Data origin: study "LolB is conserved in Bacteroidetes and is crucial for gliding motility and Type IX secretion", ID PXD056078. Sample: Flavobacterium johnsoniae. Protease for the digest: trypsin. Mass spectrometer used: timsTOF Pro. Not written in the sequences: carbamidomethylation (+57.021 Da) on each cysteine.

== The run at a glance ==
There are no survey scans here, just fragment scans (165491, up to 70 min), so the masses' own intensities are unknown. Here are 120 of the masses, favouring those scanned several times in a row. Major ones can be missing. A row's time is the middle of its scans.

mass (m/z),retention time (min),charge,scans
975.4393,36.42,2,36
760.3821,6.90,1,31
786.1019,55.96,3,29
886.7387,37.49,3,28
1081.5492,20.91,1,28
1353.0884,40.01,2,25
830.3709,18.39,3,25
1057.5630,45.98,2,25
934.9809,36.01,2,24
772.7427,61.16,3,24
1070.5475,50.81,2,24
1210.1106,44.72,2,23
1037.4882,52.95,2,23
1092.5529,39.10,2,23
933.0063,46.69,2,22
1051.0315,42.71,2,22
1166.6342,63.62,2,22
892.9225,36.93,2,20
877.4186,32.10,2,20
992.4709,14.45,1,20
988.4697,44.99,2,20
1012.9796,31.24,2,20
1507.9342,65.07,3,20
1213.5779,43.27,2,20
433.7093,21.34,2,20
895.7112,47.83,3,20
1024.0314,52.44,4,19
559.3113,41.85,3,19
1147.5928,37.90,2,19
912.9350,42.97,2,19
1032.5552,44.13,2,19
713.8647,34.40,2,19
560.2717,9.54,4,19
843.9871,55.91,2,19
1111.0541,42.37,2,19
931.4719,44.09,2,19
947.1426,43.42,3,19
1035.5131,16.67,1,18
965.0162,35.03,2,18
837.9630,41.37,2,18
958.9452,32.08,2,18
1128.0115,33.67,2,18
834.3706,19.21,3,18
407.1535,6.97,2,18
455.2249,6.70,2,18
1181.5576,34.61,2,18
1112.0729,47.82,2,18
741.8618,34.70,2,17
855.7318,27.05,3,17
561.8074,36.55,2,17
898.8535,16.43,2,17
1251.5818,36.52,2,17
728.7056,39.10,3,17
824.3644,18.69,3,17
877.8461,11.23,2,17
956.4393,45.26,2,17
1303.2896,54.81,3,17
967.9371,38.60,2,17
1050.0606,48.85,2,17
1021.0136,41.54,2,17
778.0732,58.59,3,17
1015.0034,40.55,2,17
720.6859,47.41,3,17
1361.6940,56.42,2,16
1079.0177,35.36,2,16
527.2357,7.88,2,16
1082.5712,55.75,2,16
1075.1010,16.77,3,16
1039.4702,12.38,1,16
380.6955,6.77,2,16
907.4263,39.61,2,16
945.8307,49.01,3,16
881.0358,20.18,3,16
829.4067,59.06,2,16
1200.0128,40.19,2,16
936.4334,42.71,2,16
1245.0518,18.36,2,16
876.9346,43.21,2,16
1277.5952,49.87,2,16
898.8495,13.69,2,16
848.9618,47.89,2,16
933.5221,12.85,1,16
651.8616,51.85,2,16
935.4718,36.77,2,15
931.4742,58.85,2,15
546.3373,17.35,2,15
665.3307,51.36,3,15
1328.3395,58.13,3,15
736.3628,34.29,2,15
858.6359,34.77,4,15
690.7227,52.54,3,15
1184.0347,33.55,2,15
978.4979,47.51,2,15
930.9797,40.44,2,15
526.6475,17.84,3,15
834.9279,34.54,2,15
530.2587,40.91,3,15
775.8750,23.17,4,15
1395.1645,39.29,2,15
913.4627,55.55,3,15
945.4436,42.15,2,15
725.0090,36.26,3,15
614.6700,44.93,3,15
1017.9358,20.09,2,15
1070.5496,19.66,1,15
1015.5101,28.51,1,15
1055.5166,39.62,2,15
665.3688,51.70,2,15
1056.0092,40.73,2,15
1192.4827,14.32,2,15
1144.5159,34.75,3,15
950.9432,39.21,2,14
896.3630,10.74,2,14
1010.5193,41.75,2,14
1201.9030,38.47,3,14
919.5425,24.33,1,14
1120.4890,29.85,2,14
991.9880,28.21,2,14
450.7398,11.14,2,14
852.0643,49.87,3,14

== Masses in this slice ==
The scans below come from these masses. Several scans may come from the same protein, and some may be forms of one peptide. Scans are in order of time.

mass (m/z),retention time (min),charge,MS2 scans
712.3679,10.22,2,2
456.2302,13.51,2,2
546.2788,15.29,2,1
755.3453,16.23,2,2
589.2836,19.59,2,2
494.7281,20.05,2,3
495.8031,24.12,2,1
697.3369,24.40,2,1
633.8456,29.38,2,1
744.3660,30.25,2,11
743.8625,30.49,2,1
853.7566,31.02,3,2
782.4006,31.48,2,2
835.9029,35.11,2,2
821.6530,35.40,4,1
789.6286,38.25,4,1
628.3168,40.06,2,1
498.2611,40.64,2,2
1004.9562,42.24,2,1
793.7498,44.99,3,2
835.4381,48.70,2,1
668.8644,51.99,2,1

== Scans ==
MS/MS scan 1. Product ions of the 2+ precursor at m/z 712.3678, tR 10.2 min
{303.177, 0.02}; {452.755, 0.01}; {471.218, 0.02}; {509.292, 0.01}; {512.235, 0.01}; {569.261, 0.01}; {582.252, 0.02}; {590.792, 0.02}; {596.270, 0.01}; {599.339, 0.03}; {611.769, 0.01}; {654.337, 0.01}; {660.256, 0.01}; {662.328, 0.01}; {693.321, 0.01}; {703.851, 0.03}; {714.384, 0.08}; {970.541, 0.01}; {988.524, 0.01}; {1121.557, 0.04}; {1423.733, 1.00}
Leading candidate: no reliable match

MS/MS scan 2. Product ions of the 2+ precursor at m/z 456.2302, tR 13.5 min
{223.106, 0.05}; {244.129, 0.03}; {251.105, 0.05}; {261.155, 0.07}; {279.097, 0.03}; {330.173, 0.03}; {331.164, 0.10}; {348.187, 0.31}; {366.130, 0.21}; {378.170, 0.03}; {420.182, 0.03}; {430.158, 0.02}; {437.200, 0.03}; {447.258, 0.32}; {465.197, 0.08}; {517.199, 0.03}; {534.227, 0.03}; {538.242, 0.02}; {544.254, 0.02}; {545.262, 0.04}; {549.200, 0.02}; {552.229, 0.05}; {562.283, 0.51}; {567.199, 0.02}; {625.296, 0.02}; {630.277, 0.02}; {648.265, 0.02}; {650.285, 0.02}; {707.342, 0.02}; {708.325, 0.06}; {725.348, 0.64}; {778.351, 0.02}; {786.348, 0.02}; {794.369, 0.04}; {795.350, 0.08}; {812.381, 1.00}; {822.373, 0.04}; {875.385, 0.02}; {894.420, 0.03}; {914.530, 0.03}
Leading candidate: VSYDVSNK (prob. 0.99)
Source protein: EF-hand domain-containing protein (SAMN05444388_10398, A0A1M5KIX2)
Fragment matches: 223.11 -> internal SY-CO, 244.13 -> y2-NH3, 251.11 -> internal SY, 261.16 -> y2, 279.10 -> internal YD, 330.17 -> y3-H2O, 331.16 -> y3-NH3, 348.19 -> y3, 366.13 -> internal SYD, 437.20 -> a4, 447.26 -> y4, 465.20 -> b4, 545.26 -> y5-NH3, 562.28 -> y5, 707.34 -> y6-H2O, 708.33 -> y6-NH3, 725.35 -> y6, 794.37 -> y7-H2O, 795.35 -> y7-NH3, 812.38 -> y7

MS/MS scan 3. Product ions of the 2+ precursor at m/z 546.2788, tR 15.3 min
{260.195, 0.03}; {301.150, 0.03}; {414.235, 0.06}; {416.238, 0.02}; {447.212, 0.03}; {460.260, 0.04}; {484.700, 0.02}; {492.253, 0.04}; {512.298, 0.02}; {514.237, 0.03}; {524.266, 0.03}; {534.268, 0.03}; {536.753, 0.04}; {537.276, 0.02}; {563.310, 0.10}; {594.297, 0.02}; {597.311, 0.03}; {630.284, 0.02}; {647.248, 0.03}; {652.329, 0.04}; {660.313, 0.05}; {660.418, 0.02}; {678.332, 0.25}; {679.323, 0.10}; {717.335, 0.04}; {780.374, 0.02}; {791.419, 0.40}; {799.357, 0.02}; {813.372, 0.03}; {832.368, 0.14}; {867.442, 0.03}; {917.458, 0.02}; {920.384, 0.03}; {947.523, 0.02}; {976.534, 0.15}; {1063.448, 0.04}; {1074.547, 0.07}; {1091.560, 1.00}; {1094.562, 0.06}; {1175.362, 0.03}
Leading candidate: DGKIDTSDIK (prob. 0.99)
Source protein: EF-hand domain-containing protein (SAMN05444388_10398, A0A1M5KIX2)
Fragment matches: 260.20 -> y2, 301.15 -> b3, 414.24 -> b4, 460.26 -> y8²⁺, 537.28 -> p-H2O²⁺, 563.31 -> y5, 660.31 -> y6-H2O, 678.33 -> y6, 717.34 -> b7, 791.42 -> y7, 832.37 -> b8, 976.53 -> y9, 1091.56 -> p

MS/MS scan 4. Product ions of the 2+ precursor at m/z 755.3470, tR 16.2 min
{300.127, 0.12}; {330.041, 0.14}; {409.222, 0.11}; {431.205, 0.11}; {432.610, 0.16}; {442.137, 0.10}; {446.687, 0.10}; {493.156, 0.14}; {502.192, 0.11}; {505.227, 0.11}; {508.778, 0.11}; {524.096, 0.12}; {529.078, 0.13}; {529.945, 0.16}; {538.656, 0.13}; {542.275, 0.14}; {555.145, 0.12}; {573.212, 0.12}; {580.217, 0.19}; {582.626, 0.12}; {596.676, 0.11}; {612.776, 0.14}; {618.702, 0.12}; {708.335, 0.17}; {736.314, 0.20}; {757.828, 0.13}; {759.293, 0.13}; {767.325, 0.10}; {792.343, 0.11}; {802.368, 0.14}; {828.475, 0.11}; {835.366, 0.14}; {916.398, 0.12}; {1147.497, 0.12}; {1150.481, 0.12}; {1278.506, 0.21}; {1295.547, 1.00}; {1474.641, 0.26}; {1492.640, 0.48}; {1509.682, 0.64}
Leading candidate: TIEDTNQNGQFDK (prob. 0.90)
Source protein: EF-hand domain-containing protein (SAMN05444388_10398, A0A1M5KIX2)
Fragment matches: 708.34 -> y6, 802.37 -> b7, 916.40 -> b8, 1278.51 -> y11-NH3, 1295.55 -> y11, 1509.68 -> p

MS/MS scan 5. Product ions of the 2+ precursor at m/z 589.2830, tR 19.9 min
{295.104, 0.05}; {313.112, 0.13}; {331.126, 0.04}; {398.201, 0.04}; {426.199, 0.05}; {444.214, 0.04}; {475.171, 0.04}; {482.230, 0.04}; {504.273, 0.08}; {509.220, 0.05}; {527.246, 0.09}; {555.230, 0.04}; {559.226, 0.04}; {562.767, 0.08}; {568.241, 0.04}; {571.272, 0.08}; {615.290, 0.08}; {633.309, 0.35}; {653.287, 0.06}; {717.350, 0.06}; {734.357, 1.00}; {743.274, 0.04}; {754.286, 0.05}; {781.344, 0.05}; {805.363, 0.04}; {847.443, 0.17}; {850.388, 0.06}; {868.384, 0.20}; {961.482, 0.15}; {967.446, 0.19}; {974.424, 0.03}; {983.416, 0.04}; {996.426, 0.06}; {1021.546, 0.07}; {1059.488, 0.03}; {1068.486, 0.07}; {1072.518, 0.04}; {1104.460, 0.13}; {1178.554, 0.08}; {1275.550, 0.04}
Leading candidate: ESNLTEEDLK (prob. 0.99)
Source protein: DUF1761 domain-containing protein (SAMN05444388_10132, A0A1M5FNX7)
Fragment matches: 313.11 -> b3-H2O, 331.13 -> b3, 426.20 -> b4-H2O, 444.21 -> b4, 475.17 -> internal TEED, 504.27 -> y4, 527.25 -> b5-H2O, 615.29 -> y5-H2O, 633.31 -> y5, 734.36 -> y6, 847.44 -> y7, 961.48 -> y8

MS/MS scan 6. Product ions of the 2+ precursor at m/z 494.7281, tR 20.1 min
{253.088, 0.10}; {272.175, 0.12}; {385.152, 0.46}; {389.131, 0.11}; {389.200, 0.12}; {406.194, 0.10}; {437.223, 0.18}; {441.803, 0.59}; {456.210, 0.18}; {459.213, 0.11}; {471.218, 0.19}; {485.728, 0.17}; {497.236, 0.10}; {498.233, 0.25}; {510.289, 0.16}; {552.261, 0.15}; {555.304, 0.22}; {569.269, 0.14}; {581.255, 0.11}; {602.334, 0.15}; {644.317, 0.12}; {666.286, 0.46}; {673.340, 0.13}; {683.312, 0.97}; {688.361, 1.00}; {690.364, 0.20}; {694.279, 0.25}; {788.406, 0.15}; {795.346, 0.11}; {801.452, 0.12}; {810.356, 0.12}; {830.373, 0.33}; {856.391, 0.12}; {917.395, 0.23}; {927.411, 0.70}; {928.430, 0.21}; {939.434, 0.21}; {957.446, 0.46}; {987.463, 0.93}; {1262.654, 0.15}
Leading candidate: ASFNALHDN (prob. 0.99)
Source protein: Short-chain dehydrogenase/reductase SDR (Fjoh_4279, A5FBX8)
Fragment matches: 385.15 -> y3, 459.21 -> y8²⁺, 485.73 -> p-H2O²⁺, 498.23 -> y4, 569.27 -> y5, 666.29 -> y6-NH3, 683.31 -> y6, 830.37 -> y7, 856.39 -> b8, 917.40 -> y8

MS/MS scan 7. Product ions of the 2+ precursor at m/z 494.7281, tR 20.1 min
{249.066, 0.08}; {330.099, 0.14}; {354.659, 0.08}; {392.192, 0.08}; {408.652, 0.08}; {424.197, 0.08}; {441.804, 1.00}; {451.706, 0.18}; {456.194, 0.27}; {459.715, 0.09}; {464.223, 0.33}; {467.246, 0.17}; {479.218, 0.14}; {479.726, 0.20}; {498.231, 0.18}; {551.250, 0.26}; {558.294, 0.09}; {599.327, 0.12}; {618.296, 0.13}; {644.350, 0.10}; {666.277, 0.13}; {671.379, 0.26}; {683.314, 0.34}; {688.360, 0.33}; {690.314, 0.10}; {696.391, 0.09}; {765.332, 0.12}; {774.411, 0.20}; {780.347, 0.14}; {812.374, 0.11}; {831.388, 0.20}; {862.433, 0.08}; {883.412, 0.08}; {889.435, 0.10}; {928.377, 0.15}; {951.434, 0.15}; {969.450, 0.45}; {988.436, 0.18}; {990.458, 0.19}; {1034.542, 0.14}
Leading candidate: ASFNALHDN (prob. 0.90)
Source protein: Short-chain dehydrogenase/reductase SDR (Fjoh_4279, A5FBX8)
Fragment matches: 498.23 -> y4, 551.25 -> y5-H2O, 666.28 -> y6-NH3, 683.31 -> y6, 812.37 -> y7-H2O

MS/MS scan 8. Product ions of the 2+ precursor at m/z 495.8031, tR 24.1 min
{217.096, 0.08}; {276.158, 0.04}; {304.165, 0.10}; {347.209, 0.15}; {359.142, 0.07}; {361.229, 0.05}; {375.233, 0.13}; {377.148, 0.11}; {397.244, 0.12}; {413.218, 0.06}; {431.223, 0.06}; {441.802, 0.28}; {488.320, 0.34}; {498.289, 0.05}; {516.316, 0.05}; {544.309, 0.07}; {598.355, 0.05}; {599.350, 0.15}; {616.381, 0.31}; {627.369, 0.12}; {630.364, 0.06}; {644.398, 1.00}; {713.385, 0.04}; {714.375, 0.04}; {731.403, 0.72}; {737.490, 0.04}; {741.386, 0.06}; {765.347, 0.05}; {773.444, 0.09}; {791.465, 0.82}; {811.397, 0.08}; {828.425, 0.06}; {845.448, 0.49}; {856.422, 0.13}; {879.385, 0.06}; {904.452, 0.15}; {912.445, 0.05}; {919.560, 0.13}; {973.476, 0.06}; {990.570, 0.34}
Leading candidate: AKFPSVITK (prob. 0.99)
Source protein: Short-chain dehydrogenase/reductase SDR (Fjoh_4279, A5FBX8)
Fragment matches: 347.21 -> b3, 397.24 -> internal PSVI, 498.29 -> internal PSVIT, 627.37 -> y6-NH3, 630.36 -> b6, 644.40 -> y6, 791.47 -> y7, 919.56 -> y8
Probable co-eluting peptide: FNDQLVTR [z=2] - 375.23 -> y3, 377.15 -> b3, 488.32 -> y4, 616.38 -> y5, 731.40 -> y6, 845.45 -> y7

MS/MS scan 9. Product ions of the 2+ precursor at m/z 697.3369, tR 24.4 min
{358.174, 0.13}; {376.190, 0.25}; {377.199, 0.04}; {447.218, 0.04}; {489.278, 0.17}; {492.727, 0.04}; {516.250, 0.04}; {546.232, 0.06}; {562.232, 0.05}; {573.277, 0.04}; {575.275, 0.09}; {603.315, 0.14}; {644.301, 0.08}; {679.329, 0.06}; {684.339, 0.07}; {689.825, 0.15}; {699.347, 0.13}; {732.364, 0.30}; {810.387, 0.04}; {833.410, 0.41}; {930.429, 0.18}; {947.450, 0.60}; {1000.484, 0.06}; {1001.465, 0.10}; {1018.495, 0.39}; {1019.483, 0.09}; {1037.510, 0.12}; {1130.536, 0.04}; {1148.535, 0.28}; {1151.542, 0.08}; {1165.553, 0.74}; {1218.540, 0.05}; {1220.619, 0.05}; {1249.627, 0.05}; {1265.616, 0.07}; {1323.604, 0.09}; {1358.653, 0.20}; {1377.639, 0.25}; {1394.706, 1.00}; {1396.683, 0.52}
Leading candidate: EVFANTENLSNR (prob. 0.99)
Source protein: DUF1963 domain-containing protein (Fjoh_4149, A5FCC0)
Fragment matches: 358.17 -> b3-H2O, 376.19 -> b3, 447.22 -> b4, 489.28 -> y4, 603.32 -> y5, 644.30 -> b6-H2O, 732.36 -> y6, 833.41 -> y7, 930.43 -> y8-NH3, 947.45 -> y8, 1000.48 -> b9-H2O, 1001.47 -> b9-NH3, 1018.50 -> b9, 1148.54 -> y10-NH3, 1165.55 -> y10

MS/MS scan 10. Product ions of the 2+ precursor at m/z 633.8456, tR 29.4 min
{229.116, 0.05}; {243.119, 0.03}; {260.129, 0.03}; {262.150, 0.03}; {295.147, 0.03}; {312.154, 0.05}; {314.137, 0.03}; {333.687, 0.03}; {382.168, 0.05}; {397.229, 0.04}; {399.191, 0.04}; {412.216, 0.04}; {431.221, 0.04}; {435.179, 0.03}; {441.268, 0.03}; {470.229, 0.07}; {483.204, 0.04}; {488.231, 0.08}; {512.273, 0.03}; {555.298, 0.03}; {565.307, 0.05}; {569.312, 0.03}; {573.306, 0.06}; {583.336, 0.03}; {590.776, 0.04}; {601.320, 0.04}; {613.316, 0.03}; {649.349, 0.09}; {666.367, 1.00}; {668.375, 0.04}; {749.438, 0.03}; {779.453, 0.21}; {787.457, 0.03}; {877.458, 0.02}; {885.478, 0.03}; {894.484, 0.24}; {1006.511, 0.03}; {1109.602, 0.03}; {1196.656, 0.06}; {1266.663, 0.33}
Leading candidate: ASTLDIPLGHSR (prob. 0.99)
Source protein: DUF1963 domain-containing protein (Fjoh_4149, A5FCC0)
Fragment matches: 229.12 -> internal LD, 260.13 -> b3, 262.15 -> y2, 333.69 -> y6²⁺, 470.23 -> b5-H2O, 488.23 -> b5, 569.31 -> y5, 601.32 -> b6, 649.35 -> y6-NH3, 666.37 -> y6, 779.45 -> y7, 877.46 -> y8-NH3, 894.48 -> y8

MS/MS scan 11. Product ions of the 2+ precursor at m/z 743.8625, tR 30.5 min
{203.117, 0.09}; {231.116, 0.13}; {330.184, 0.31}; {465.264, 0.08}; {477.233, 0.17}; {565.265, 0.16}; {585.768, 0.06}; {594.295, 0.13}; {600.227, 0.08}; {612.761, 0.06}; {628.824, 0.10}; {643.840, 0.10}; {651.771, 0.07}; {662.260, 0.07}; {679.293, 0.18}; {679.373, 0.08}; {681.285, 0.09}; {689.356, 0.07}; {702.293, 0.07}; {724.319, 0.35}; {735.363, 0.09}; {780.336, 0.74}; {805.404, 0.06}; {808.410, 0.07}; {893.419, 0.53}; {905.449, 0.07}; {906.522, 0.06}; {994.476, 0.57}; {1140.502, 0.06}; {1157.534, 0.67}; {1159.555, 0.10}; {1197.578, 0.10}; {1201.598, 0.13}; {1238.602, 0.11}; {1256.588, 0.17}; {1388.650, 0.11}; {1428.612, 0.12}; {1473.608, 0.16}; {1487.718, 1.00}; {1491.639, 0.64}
Leading candidate: VMVYTLTDSDTNK (prob. 0.99)
Source protein: EF-hand domain-containing protein (SAMN05444388_10398, A0A1M5KIX2)
Fragment matches: 231.12 -> b2, 330.18 -> b3, 477.23 -> y4, 594.30 -> b5, 662.26 -> y6-NH3, 679.29 -> y6, 780.34 -> y7, 893.42 -> y8, 905.45 -> b8-H2O, 994.48 -> y9, 1140.50 -> y10-NH3, 1157.53 -> y10, 1238.60 -> y11-H2O, 1256.59 -> y11

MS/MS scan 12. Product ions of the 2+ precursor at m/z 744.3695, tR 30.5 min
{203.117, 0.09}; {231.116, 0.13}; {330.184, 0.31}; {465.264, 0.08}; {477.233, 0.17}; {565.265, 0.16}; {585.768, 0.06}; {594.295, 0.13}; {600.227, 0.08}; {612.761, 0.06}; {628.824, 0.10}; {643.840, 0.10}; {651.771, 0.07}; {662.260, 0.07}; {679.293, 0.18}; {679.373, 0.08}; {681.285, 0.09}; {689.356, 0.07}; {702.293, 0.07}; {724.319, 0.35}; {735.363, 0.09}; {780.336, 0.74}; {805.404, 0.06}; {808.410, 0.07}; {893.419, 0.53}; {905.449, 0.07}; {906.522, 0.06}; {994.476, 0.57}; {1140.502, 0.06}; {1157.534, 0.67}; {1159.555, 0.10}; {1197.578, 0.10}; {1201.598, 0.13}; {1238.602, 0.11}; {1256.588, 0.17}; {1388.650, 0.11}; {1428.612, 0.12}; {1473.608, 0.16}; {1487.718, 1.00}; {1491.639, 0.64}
Leading candidate: VMVYTLTDSDTNK as its M+1 isotope (prob. 0.90)
Source protein: EF-hand domain-containing protein (SAMN05444388_10398, A0A1M5KIX2)
Fragment matches: 231.12 -> b2, 330.18 -> b3, 477.23 -> y4, 594.30 -> b5, 662.26 -> y6-NH3, 679.29 -> y6, 780.34 -> y7, 893.42 -> y8, 905.45 -> b8-H2O, 994.48 -> y9, 1140.50 -> y10-NH3, 1157.53 -> y10, 1238.60 -> y11-H2O, 1256.59 -> y11

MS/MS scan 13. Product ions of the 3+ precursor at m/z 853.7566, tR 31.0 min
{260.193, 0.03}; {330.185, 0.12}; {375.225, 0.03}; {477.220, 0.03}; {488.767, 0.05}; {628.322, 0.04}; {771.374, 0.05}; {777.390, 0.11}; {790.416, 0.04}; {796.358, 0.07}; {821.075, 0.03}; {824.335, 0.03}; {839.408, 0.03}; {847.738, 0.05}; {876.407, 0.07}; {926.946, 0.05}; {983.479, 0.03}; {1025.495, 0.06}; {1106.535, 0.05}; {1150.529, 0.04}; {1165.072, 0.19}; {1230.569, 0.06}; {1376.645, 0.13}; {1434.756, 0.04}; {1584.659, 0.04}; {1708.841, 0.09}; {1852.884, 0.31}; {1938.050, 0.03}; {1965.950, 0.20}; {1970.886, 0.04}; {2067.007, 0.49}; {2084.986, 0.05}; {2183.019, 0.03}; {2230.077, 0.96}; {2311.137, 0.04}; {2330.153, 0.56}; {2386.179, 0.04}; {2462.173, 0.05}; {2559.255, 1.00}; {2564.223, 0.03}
Relative to scan 11, this peptide measures about 1072.54 Da heavier. Shared peaks include that scan's b3. Moved by the same mass: that scan's y7 to 1852.88 (y17 here), y8 to 1965.95 (y18 here), y9 to 2067.01 (y19 here), y10 to 2230.08 (y20 here).
Leading candidate: VMVYTLTDSDTNKDGKIDTSDIK (prob. 0.90)
Source protein: EF-hand domain-containing protein (SAMN05444388_10398, A0A1M5KIX2)
Fragment matches: 260.19 -> y2, 330.19 -> b3, 375.23 -> y3, 488.77 -> y9²⁺, 790.42 -> b7-H2O, 847.74 -> p-H2O³⁺, 876.41 -> y16²⁺, 926.95 -> y17²⁺, 983.48 -> y18²⁺, 1025.50 -> y19-NH3²⁺, 1106.54 -> y20-H2O²⁺, 1150.53 -> b21²⁺, 1165.07 -> y21²⁺, 1434.76 -> y13, 1852.88 -> y17, 1965.95 -> y18, 2067.01 -> y19, 2230.08 -> y20, 2311.14 -> y21-H2O, 2559.26 -> p

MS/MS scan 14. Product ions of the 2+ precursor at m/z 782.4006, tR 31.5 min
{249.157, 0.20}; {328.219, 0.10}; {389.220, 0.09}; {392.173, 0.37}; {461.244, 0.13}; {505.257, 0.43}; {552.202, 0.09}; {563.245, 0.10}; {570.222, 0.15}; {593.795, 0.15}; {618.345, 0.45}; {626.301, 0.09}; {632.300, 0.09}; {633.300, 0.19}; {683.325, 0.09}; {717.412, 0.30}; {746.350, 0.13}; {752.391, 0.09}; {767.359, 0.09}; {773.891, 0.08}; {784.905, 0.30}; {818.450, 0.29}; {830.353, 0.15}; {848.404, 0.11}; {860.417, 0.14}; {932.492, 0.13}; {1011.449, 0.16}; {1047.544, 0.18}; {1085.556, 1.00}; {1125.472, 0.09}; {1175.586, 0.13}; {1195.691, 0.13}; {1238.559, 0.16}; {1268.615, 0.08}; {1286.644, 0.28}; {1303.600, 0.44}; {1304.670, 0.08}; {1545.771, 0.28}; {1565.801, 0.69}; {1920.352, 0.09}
Leading candidate: FIQENNTVIICGR (prob. 0.99)
Source protein: Short-chain dehydrogenase/reductase SDR (Fjoh_4279, A5FBX8)
Fragment matches: 389.22 -> b3, 392.17 -> y3, 505.26 -> y4, 618.35 -> y5, 632.30 -> b5, 717.41 -> y6, 746.35 -> b6, 773.89 -> p-NH3²⁺, 818.45 -> y7, 932.49 -> y8, 1175.59 -> y10

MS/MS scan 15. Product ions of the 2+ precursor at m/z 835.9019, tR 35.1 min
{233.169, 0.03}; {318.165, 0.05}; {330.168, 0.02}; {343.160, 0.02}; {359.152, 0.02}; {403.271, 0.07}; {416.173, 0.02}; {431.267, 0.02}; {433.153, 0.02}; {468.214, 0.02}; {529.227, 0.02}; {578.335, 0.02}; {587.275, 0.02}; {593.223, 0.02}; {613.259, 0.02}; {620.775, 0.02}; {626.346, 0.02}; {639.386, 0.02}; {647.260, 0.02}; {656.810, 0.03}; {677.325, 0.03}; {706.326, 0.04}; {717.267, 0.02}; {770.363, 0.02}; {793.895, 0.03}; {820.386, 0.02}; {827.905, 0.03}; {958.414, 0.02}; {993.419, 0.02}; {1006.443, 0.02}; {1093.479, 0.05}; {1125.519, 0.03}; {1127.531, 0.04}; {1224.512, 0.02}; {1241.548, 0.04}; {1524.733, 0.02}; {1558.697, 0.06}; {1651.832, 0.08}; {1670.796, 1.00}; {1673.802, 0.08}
Leading candidate: IFGIFTHCQYQEK (prob. 0.90)
Source protein: DUF1963 domain-containing protein (Fjoh_4149, A5FCC0)
Fragment matches: 233.17 -> a2, 403.27 -> a4, 431.27 -> b4, 578.34 -> b5, 620.78 -> y9²⁺, 677.33 -> y10²⁺, 770.36 -> y12-H2O²⁺, 1093.48 -> y8, 1670.80 -> p

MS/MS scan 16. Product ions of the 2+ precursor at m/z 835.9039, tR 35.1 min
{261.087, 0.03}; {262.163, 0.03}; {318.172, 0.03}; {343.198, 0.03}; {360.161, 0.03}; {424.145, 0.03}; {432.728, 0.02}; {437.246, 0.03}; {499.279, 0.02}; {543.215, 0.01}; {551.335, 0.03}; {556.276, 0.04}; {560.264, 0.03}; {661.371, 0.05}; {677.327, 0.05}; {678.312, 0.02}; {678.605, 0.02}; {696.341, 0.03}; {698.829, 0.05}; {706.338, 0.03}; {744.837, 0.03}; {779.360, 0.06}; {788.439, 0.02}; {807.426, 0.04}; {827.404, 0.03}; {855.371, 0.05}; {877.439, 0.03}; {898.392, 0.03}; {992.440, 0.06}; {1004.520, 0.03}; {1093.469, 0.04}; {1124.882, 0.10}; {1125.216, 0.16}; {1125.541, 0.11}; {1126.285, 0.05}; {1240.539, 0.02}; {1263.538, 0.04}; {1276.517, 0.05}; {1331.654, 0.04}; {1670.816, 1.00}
Leading candidate: IFGIFTHCQYQEK (prob. 0.90)
Source protein: DUF1963 domain-containing protein (Fjoh_4149, A5FCC0)
Fragment matches: 661.37 -> b6-H2O, 677.33 -> y10²⁺, 678.31 -> y5-NH3, 779.36 -> y12²⁺, 827.40 -> p-NH3²⁺, 855.37 -> y6, 992.44 -> y7, 1093.47 -> y8, 1240.54 -> y9

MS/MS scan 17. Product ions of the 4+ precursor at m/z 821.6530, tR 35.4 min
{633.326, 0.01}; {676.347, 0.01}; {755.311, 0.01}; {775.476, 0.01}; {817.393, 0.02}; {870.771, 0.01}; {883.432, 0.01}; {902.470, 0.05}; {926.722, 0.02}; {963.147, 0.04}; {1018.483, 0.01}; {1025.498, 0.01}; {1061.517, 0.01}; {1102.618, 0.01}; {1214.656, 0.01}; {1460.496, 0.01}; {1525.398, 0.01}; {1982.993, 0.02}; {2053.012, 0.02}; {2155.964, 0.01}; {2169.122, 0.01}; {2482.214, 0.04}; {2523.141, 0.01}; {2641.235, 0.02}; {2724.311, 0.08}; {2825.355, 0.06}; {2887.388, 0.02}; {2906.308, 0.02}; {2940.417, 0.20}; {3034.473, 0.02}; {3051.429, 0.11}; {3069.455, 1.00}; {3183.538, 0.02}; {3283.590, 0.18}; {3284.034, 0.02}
Leading candidate: TIEDTNQNGQFDKNDVLHYNYIDLASKK (prob. 0.90)
Source protein: EF-hand domain-containing protein (SAMN05444388_10398, A0A1M5KIX2)
Fragment matches: 676.35 -> y11²⁺, 817.39 -> p-NH3⁴⁺, 870.77 -> y22³⁺, 1061.52 -> y27³⁺, 1214.66 -> y10, 2482.21 -> y21, 2724.31 -> y23, 2825.36 -> y24, 2940.42 -> y25, 3051.43 -> y26-H2O, 3069.46 -> y26, 3283.59 -> p

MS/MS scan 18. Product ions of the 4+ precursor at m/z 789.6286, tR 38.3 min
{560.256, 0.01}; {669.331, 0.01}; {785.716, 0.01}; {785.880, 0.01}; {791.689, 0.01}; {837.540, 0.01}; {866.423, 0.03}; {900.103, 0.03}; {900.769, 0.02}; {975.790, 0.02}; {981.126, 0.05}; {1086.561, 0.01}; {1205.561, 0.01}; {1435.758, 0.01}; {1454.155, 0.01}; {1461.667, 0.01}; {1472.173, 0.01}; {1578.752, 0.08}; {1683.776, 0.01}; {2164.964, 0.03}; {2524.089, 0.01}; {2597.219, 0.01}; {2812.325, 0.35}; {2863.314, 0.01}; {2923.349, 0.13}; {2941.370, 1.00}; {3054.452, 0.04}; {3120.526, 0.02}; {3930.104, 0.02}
Compared with scan 17, the neutral mass is about 128.10 Da lighter. Moved by the same mass: scan 17's y10 to 1086.56 (y9 here), y25 to 2812.33 (y24 here), y26 to 2941.37 (y25 here).
Leading candidate: TIEDTNQNGQFDKNDVLHYNYIDLASK (prob. 0.90)
Source protein: EF-hand domain-containing protein (SAMN05444388_10398, A0A1M5KIX2)
Fragment matches: 560.26 -> b5, 981.13 -> y25³⁺, 1086.56 -> y9, 1435.76 -> y12, 1461.67 -> b25²⁺, 2812.33 -> y24, 2923.35 -> y25-H2O, 2941.37 -> y25, 3054.45 -> y26

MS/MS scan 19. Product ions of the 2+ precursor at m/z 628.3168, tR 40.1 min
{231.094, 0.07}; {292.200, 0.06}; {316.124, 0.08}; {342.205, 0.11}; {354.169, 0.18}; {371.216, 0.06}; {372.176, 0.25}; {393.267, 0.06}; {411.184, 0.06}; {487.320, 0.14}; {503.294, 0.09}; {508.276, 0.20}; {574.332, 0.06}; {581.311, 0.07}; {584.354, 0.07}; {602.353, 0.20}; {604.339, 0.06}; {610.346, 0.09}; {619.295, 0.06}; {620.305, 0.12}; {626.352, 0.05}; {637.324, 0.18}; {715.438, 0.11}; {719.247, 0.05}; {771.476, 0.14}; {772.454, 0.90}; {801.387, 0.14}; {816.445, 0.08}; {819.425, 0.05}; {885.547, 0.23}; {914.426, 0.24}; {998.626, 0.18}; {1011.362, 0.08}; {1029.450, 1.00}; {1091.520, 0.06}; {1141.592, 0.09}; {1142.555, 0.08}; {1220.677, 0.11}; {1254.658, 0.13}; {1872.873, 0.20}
Leading candidate: LLDNYEDVFK (prob. 0.99)
Source protein: RagB/SusD domain protein (Fjoh_3250, A5FEV7)
Fragment matches: 342.21 -> b3, 508.28 -> y4, 620.31 -> y5-NH3, 637.32 -> y5, 914.43 -> y7, 1029.45 -> y8, 1091.52 -> b9-H2O, 1142.56 -> y9

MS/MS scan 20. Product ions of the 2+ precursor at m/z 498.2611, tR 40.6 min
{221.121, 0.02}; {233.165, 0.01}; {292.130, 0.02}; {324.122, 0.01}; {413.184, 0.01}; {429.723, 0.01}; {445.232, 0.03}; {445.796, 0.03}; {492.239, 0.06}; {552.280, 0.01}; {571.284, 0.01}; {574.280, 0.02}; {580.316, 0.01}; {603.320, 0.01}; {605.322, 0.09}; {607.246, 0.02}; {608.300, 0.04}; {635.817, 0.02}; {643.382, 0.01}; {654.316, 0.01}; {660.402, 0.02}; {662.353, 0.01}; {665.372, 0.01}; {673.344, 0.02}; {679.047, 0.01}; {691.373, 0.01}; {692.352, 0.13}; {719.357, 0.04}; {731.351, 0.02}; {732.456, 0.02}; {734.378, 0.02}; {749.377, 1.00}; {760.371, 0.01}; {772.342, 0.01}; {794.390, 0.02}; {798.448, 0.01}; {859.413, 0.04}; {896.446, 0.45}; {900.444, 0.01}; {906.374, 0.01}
Leading candidate: VFGSIWMR (prob. 0.99)
Source protein: DUF1761 domain-containing protein (SAMN05444388_10132, A0A1M5FNX7)
Fragment matches: 292.13 -> internal FGS, 492.24 -> y3, 605.32 -> y4, 692.35 -> y5, 749.38 -> y6, 896.45 -> y7

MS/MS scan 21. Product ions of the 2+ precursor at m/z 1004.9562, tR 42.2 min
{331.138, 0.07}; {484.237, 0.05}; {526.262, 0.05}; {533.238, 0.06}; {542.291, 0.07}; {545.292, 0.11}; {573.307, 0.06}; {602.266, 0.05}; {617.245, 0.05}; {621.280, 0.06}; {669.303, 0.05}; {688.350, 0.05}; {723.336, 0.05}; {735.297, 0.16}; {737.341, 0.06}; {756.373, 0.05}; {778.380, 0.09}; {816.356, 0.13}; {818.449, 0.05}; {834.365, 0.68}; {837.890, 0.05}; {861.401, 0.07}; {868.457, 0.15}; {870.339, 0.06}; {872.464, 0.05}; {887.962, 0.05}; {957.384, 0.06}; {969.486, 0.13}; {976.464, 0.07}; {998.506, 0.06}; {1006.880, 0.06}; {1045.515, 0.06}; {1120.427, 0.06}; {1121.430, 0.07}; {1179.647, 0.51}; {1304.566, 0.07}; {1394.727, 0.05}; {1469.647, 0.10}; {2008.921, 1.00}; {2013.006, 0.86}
Leading candidate: AGVNSIYALYSDDNMYGR (prob. 0.90)
Source protein: RagB/SusD domain protein (Fjoh_3250, A5FEV7)
Fragment matches: 542.29 -> b6, 834.37 -> y14²⁺, 870.34 -> y7, 872.46 -> b9-NH3, 957.38 -> y8, 1120.43 -> y9, 1121.43 -> y9 13C, 1304.57 -> y11

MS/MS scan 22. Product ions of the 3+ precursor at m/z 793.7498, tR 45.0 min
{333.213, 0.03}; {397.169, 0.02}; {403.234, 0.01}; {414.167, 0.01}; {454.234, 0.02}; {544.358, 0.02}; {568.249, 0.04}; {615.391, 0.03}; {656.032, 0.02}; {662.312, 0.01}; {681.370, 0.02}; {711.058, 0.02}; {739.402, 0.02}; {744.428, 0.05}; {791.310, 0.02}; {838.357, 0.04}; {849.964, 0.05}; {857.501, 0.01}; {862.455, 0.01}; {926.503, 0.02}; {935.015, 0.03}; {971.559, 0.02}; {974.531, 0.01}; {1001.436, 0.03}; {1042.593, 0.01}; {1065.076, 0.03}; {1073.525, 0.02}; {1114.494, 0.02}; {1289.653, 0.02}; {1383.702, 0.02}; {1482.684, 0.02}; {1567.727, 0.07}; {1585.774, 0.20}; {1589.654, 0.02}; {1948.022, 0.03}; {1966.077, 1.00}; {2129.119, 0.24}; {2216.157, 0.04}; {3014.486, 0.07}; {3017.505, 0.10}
Leading candidate: unassigned

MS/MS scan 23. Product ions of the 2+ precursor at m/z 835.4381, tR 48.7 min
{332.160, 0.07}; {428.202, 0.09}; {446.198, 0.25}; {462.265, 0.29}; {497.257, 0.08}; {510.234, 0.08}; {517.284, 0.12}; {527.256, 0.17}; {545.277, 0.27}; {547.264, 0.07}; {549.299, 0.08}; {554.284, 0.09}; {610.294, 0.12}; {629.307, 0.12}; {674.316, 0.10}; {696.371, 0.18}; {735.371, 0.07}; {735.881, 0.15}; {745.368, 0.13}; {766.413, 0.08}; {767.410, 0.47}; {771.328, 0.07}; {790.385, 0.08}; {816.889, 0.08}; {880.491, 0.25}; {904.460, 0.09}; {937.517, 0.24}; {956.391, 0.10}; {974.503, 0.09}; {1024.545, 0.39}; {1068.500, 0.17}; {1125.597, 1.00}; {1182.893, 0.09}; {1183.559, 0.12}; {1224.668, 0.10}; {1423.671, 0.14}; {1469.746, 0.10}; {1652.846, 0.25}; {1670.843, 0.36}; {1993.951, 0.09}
Leading candidate: TVMNVTSGLAFSPFAK (prob. 0.99)
Source protein: Short-chain dehydrogenase/reductase SDR (Fjoh_4279, A5FBX8)
Fragment matches: 332.16 -> b3, 428.20 -> b4-H2O, 446.20 -> b4, 462.27 -> y4, 517.28 -> a5, 527.26 -> b5-H2O, 545.28 -> b5, 549.30 -> y5, 629.31 -> b6-NH3, 696.37 -> y6, 735.37 -> y14²⁺, 767.41 -> y7, 790.39 -> b8, 880.49 -> y8, 937.52 -> y9, 974.50 -> b10, 1024.55 -> y10, 1125.60 -> y11, 1224.67 -> y12, 1469.75 -> y14

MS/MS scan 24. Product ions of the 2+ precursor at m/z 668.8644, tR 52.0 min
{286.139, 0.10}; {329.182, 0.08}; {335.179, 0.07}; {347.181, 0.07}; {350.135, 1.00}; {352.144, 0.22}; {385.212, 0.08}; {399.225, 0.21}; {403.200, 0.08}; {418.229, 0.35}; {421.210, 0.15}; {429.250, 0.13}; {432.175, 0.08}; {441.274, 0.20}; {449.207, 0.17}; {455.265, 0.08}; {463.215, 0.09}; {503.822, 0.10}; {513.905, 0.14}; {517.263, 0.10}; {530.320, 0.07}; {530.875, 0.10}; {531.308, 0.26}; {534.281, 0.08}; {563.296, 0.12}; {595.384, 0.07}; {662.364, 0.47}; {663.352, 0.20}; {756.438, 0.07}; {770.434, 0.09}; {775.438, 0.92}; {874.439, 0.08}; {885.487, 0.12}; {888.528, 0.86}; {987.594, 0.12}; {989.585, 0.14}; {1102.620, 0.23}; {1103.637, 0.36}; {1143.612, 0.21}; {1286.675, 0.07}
Leading candidate: YADVILMLAEAK (prob. 0.99)
Source protein: RagB/SusD domain protein (Fjoh_3250, A5FEV7)
Fragment matches: 286.14 -> internal ADV, 329.18 -> y3-H2O, 350.14 -> b3, 385.21 -> internal LAEA, 399.23 -> internal ADVI, 418.23 -> y4, 421.21 -> a4, 441.27 -> internal DVIL, 449.21 -> b4, 531.31 -> y5, 662.36 -> y6, 775.44 -> y7, 888.53 -> y8, 987.59 -> y9, 1102.62 -> y10

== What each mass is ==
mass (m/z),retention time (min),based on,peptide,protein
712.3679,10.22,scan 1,unknown,-
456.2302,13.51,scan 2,VSYDVSNK,EF-hand domain-containing protein (A0A1M5KIX2)
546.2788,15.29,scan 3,DGKIDTSDIK,EF-hand domain-containing protein (A0A1M5KIX2)
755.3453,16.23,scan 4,TIEDTNQNGQFDK,EF-hand domain-containing protein (A0A1M5KIX2)
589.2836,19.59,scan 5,ESNLTEEDLK,DUF1761 domain-containing protein (A0A1M5FNX7)
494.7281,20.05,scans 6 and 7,ASFNALHDN,Short-chain dehydrogenase/reductase SDR (A5FBX8)
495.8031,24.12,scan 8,AKFPSVITK,Short-chain dehydrogenase/reductase SDR (A5FBX8)
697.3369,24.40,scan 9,EVFANTENLSNR,DUF1963 domain-containing protein (A5FCC0)
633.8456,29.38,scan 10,ASTLDIPLGHSR,DUF1963 domain-containing protein (A5FCC0)
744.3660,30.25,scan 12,VMVYTLTDSDTNK as its M+1 isotope,EF-hand domain-containing protein (A0A1M5KIX2)
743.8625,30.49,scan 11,VMVYTLTDSDTNK,EF-hand domain-containing protein (A0A1M5KIX2)
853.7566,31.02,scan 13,VMVYTLTDSDTNKDGKIDTSDIK,EF-hand domain-containing protein (A0A1M5KIX2)
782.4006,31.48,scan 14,FIQENNTVIICGR,Short-chain dehydrogenase/reductase SDR (A5FBX8)
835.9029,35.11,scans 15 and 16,IFGIFTHCQYQEK,DUF1963 domain-containing protein (A5FCC0)
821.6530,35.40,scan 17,TIEDTNQNGQFDKNDVLHYNYIDLASKK,EF-hand domain-containing protein (A0A1M5KIX2)
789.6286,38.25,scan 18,TIEDTNQNGQFDKNDVLHYNYIDLASK,EF-hand domain-containing protein (A0A1M5KIX2)
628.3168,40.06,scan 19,LLDNYEDVFK,RagB/SusD domain protein (A5FEV7)
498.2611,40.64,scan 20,VFGSIWMR,DUF1761 domain-containing protein (A0A1M5FNX7)
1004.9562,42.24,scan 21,AGVNSIYALYSDDNMYGR,RagB/SusD domain protein (A5FEV7)
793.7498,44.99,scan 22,unknown,-
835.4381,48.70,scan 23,TVMNVTSGLAFSPFAK,Short-chain dehydrogenase/reductase SDR (A5FBX8)
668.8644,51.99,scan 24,YADVILMLAEAK,RagB/SusD domain protein (A5FEV7)

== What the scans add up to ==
- Scans 2, 3, 4, 11, 12, 13, 17 and 18: 7 peptides of EF-hand domain-containing protein (SAMN05444388_10398, A0A1M5KIX2). These scans cover residues 36-43, 151-173 and 211-238 of its 247 residues.
- Scans 5 and 20: 2 peptides of DUF1761 domain-containing protein (SAMN05444388_10132, A0A1M5FNX7). These scans cover residues 27-44 of its 162 residues.
- Scans 6, 7, 8, 14 and 23: 4 peptides of Short-chain dehydrogenase/reductase SDR (Fjoh_4279, A5FBX8). These scans cover residues 25-37, 47-55, 129-144 and 233-241 of its 241 residues.
- Scans 9, 10, 15 and 16: 3 peptides of DUF1963 domain-containing protein (Fjoh_4149, A5FCC0). These scans cover residues 38-49, 135-146 and 177-189 of its 240 residues.
- Scans 19, 21 and 24: 3 peptides of RagB/SusD domain protein (Fjoh_3250, A5FEV7). These scans cover residues 46-63, 246-255 and 394-405 of its 511 residues.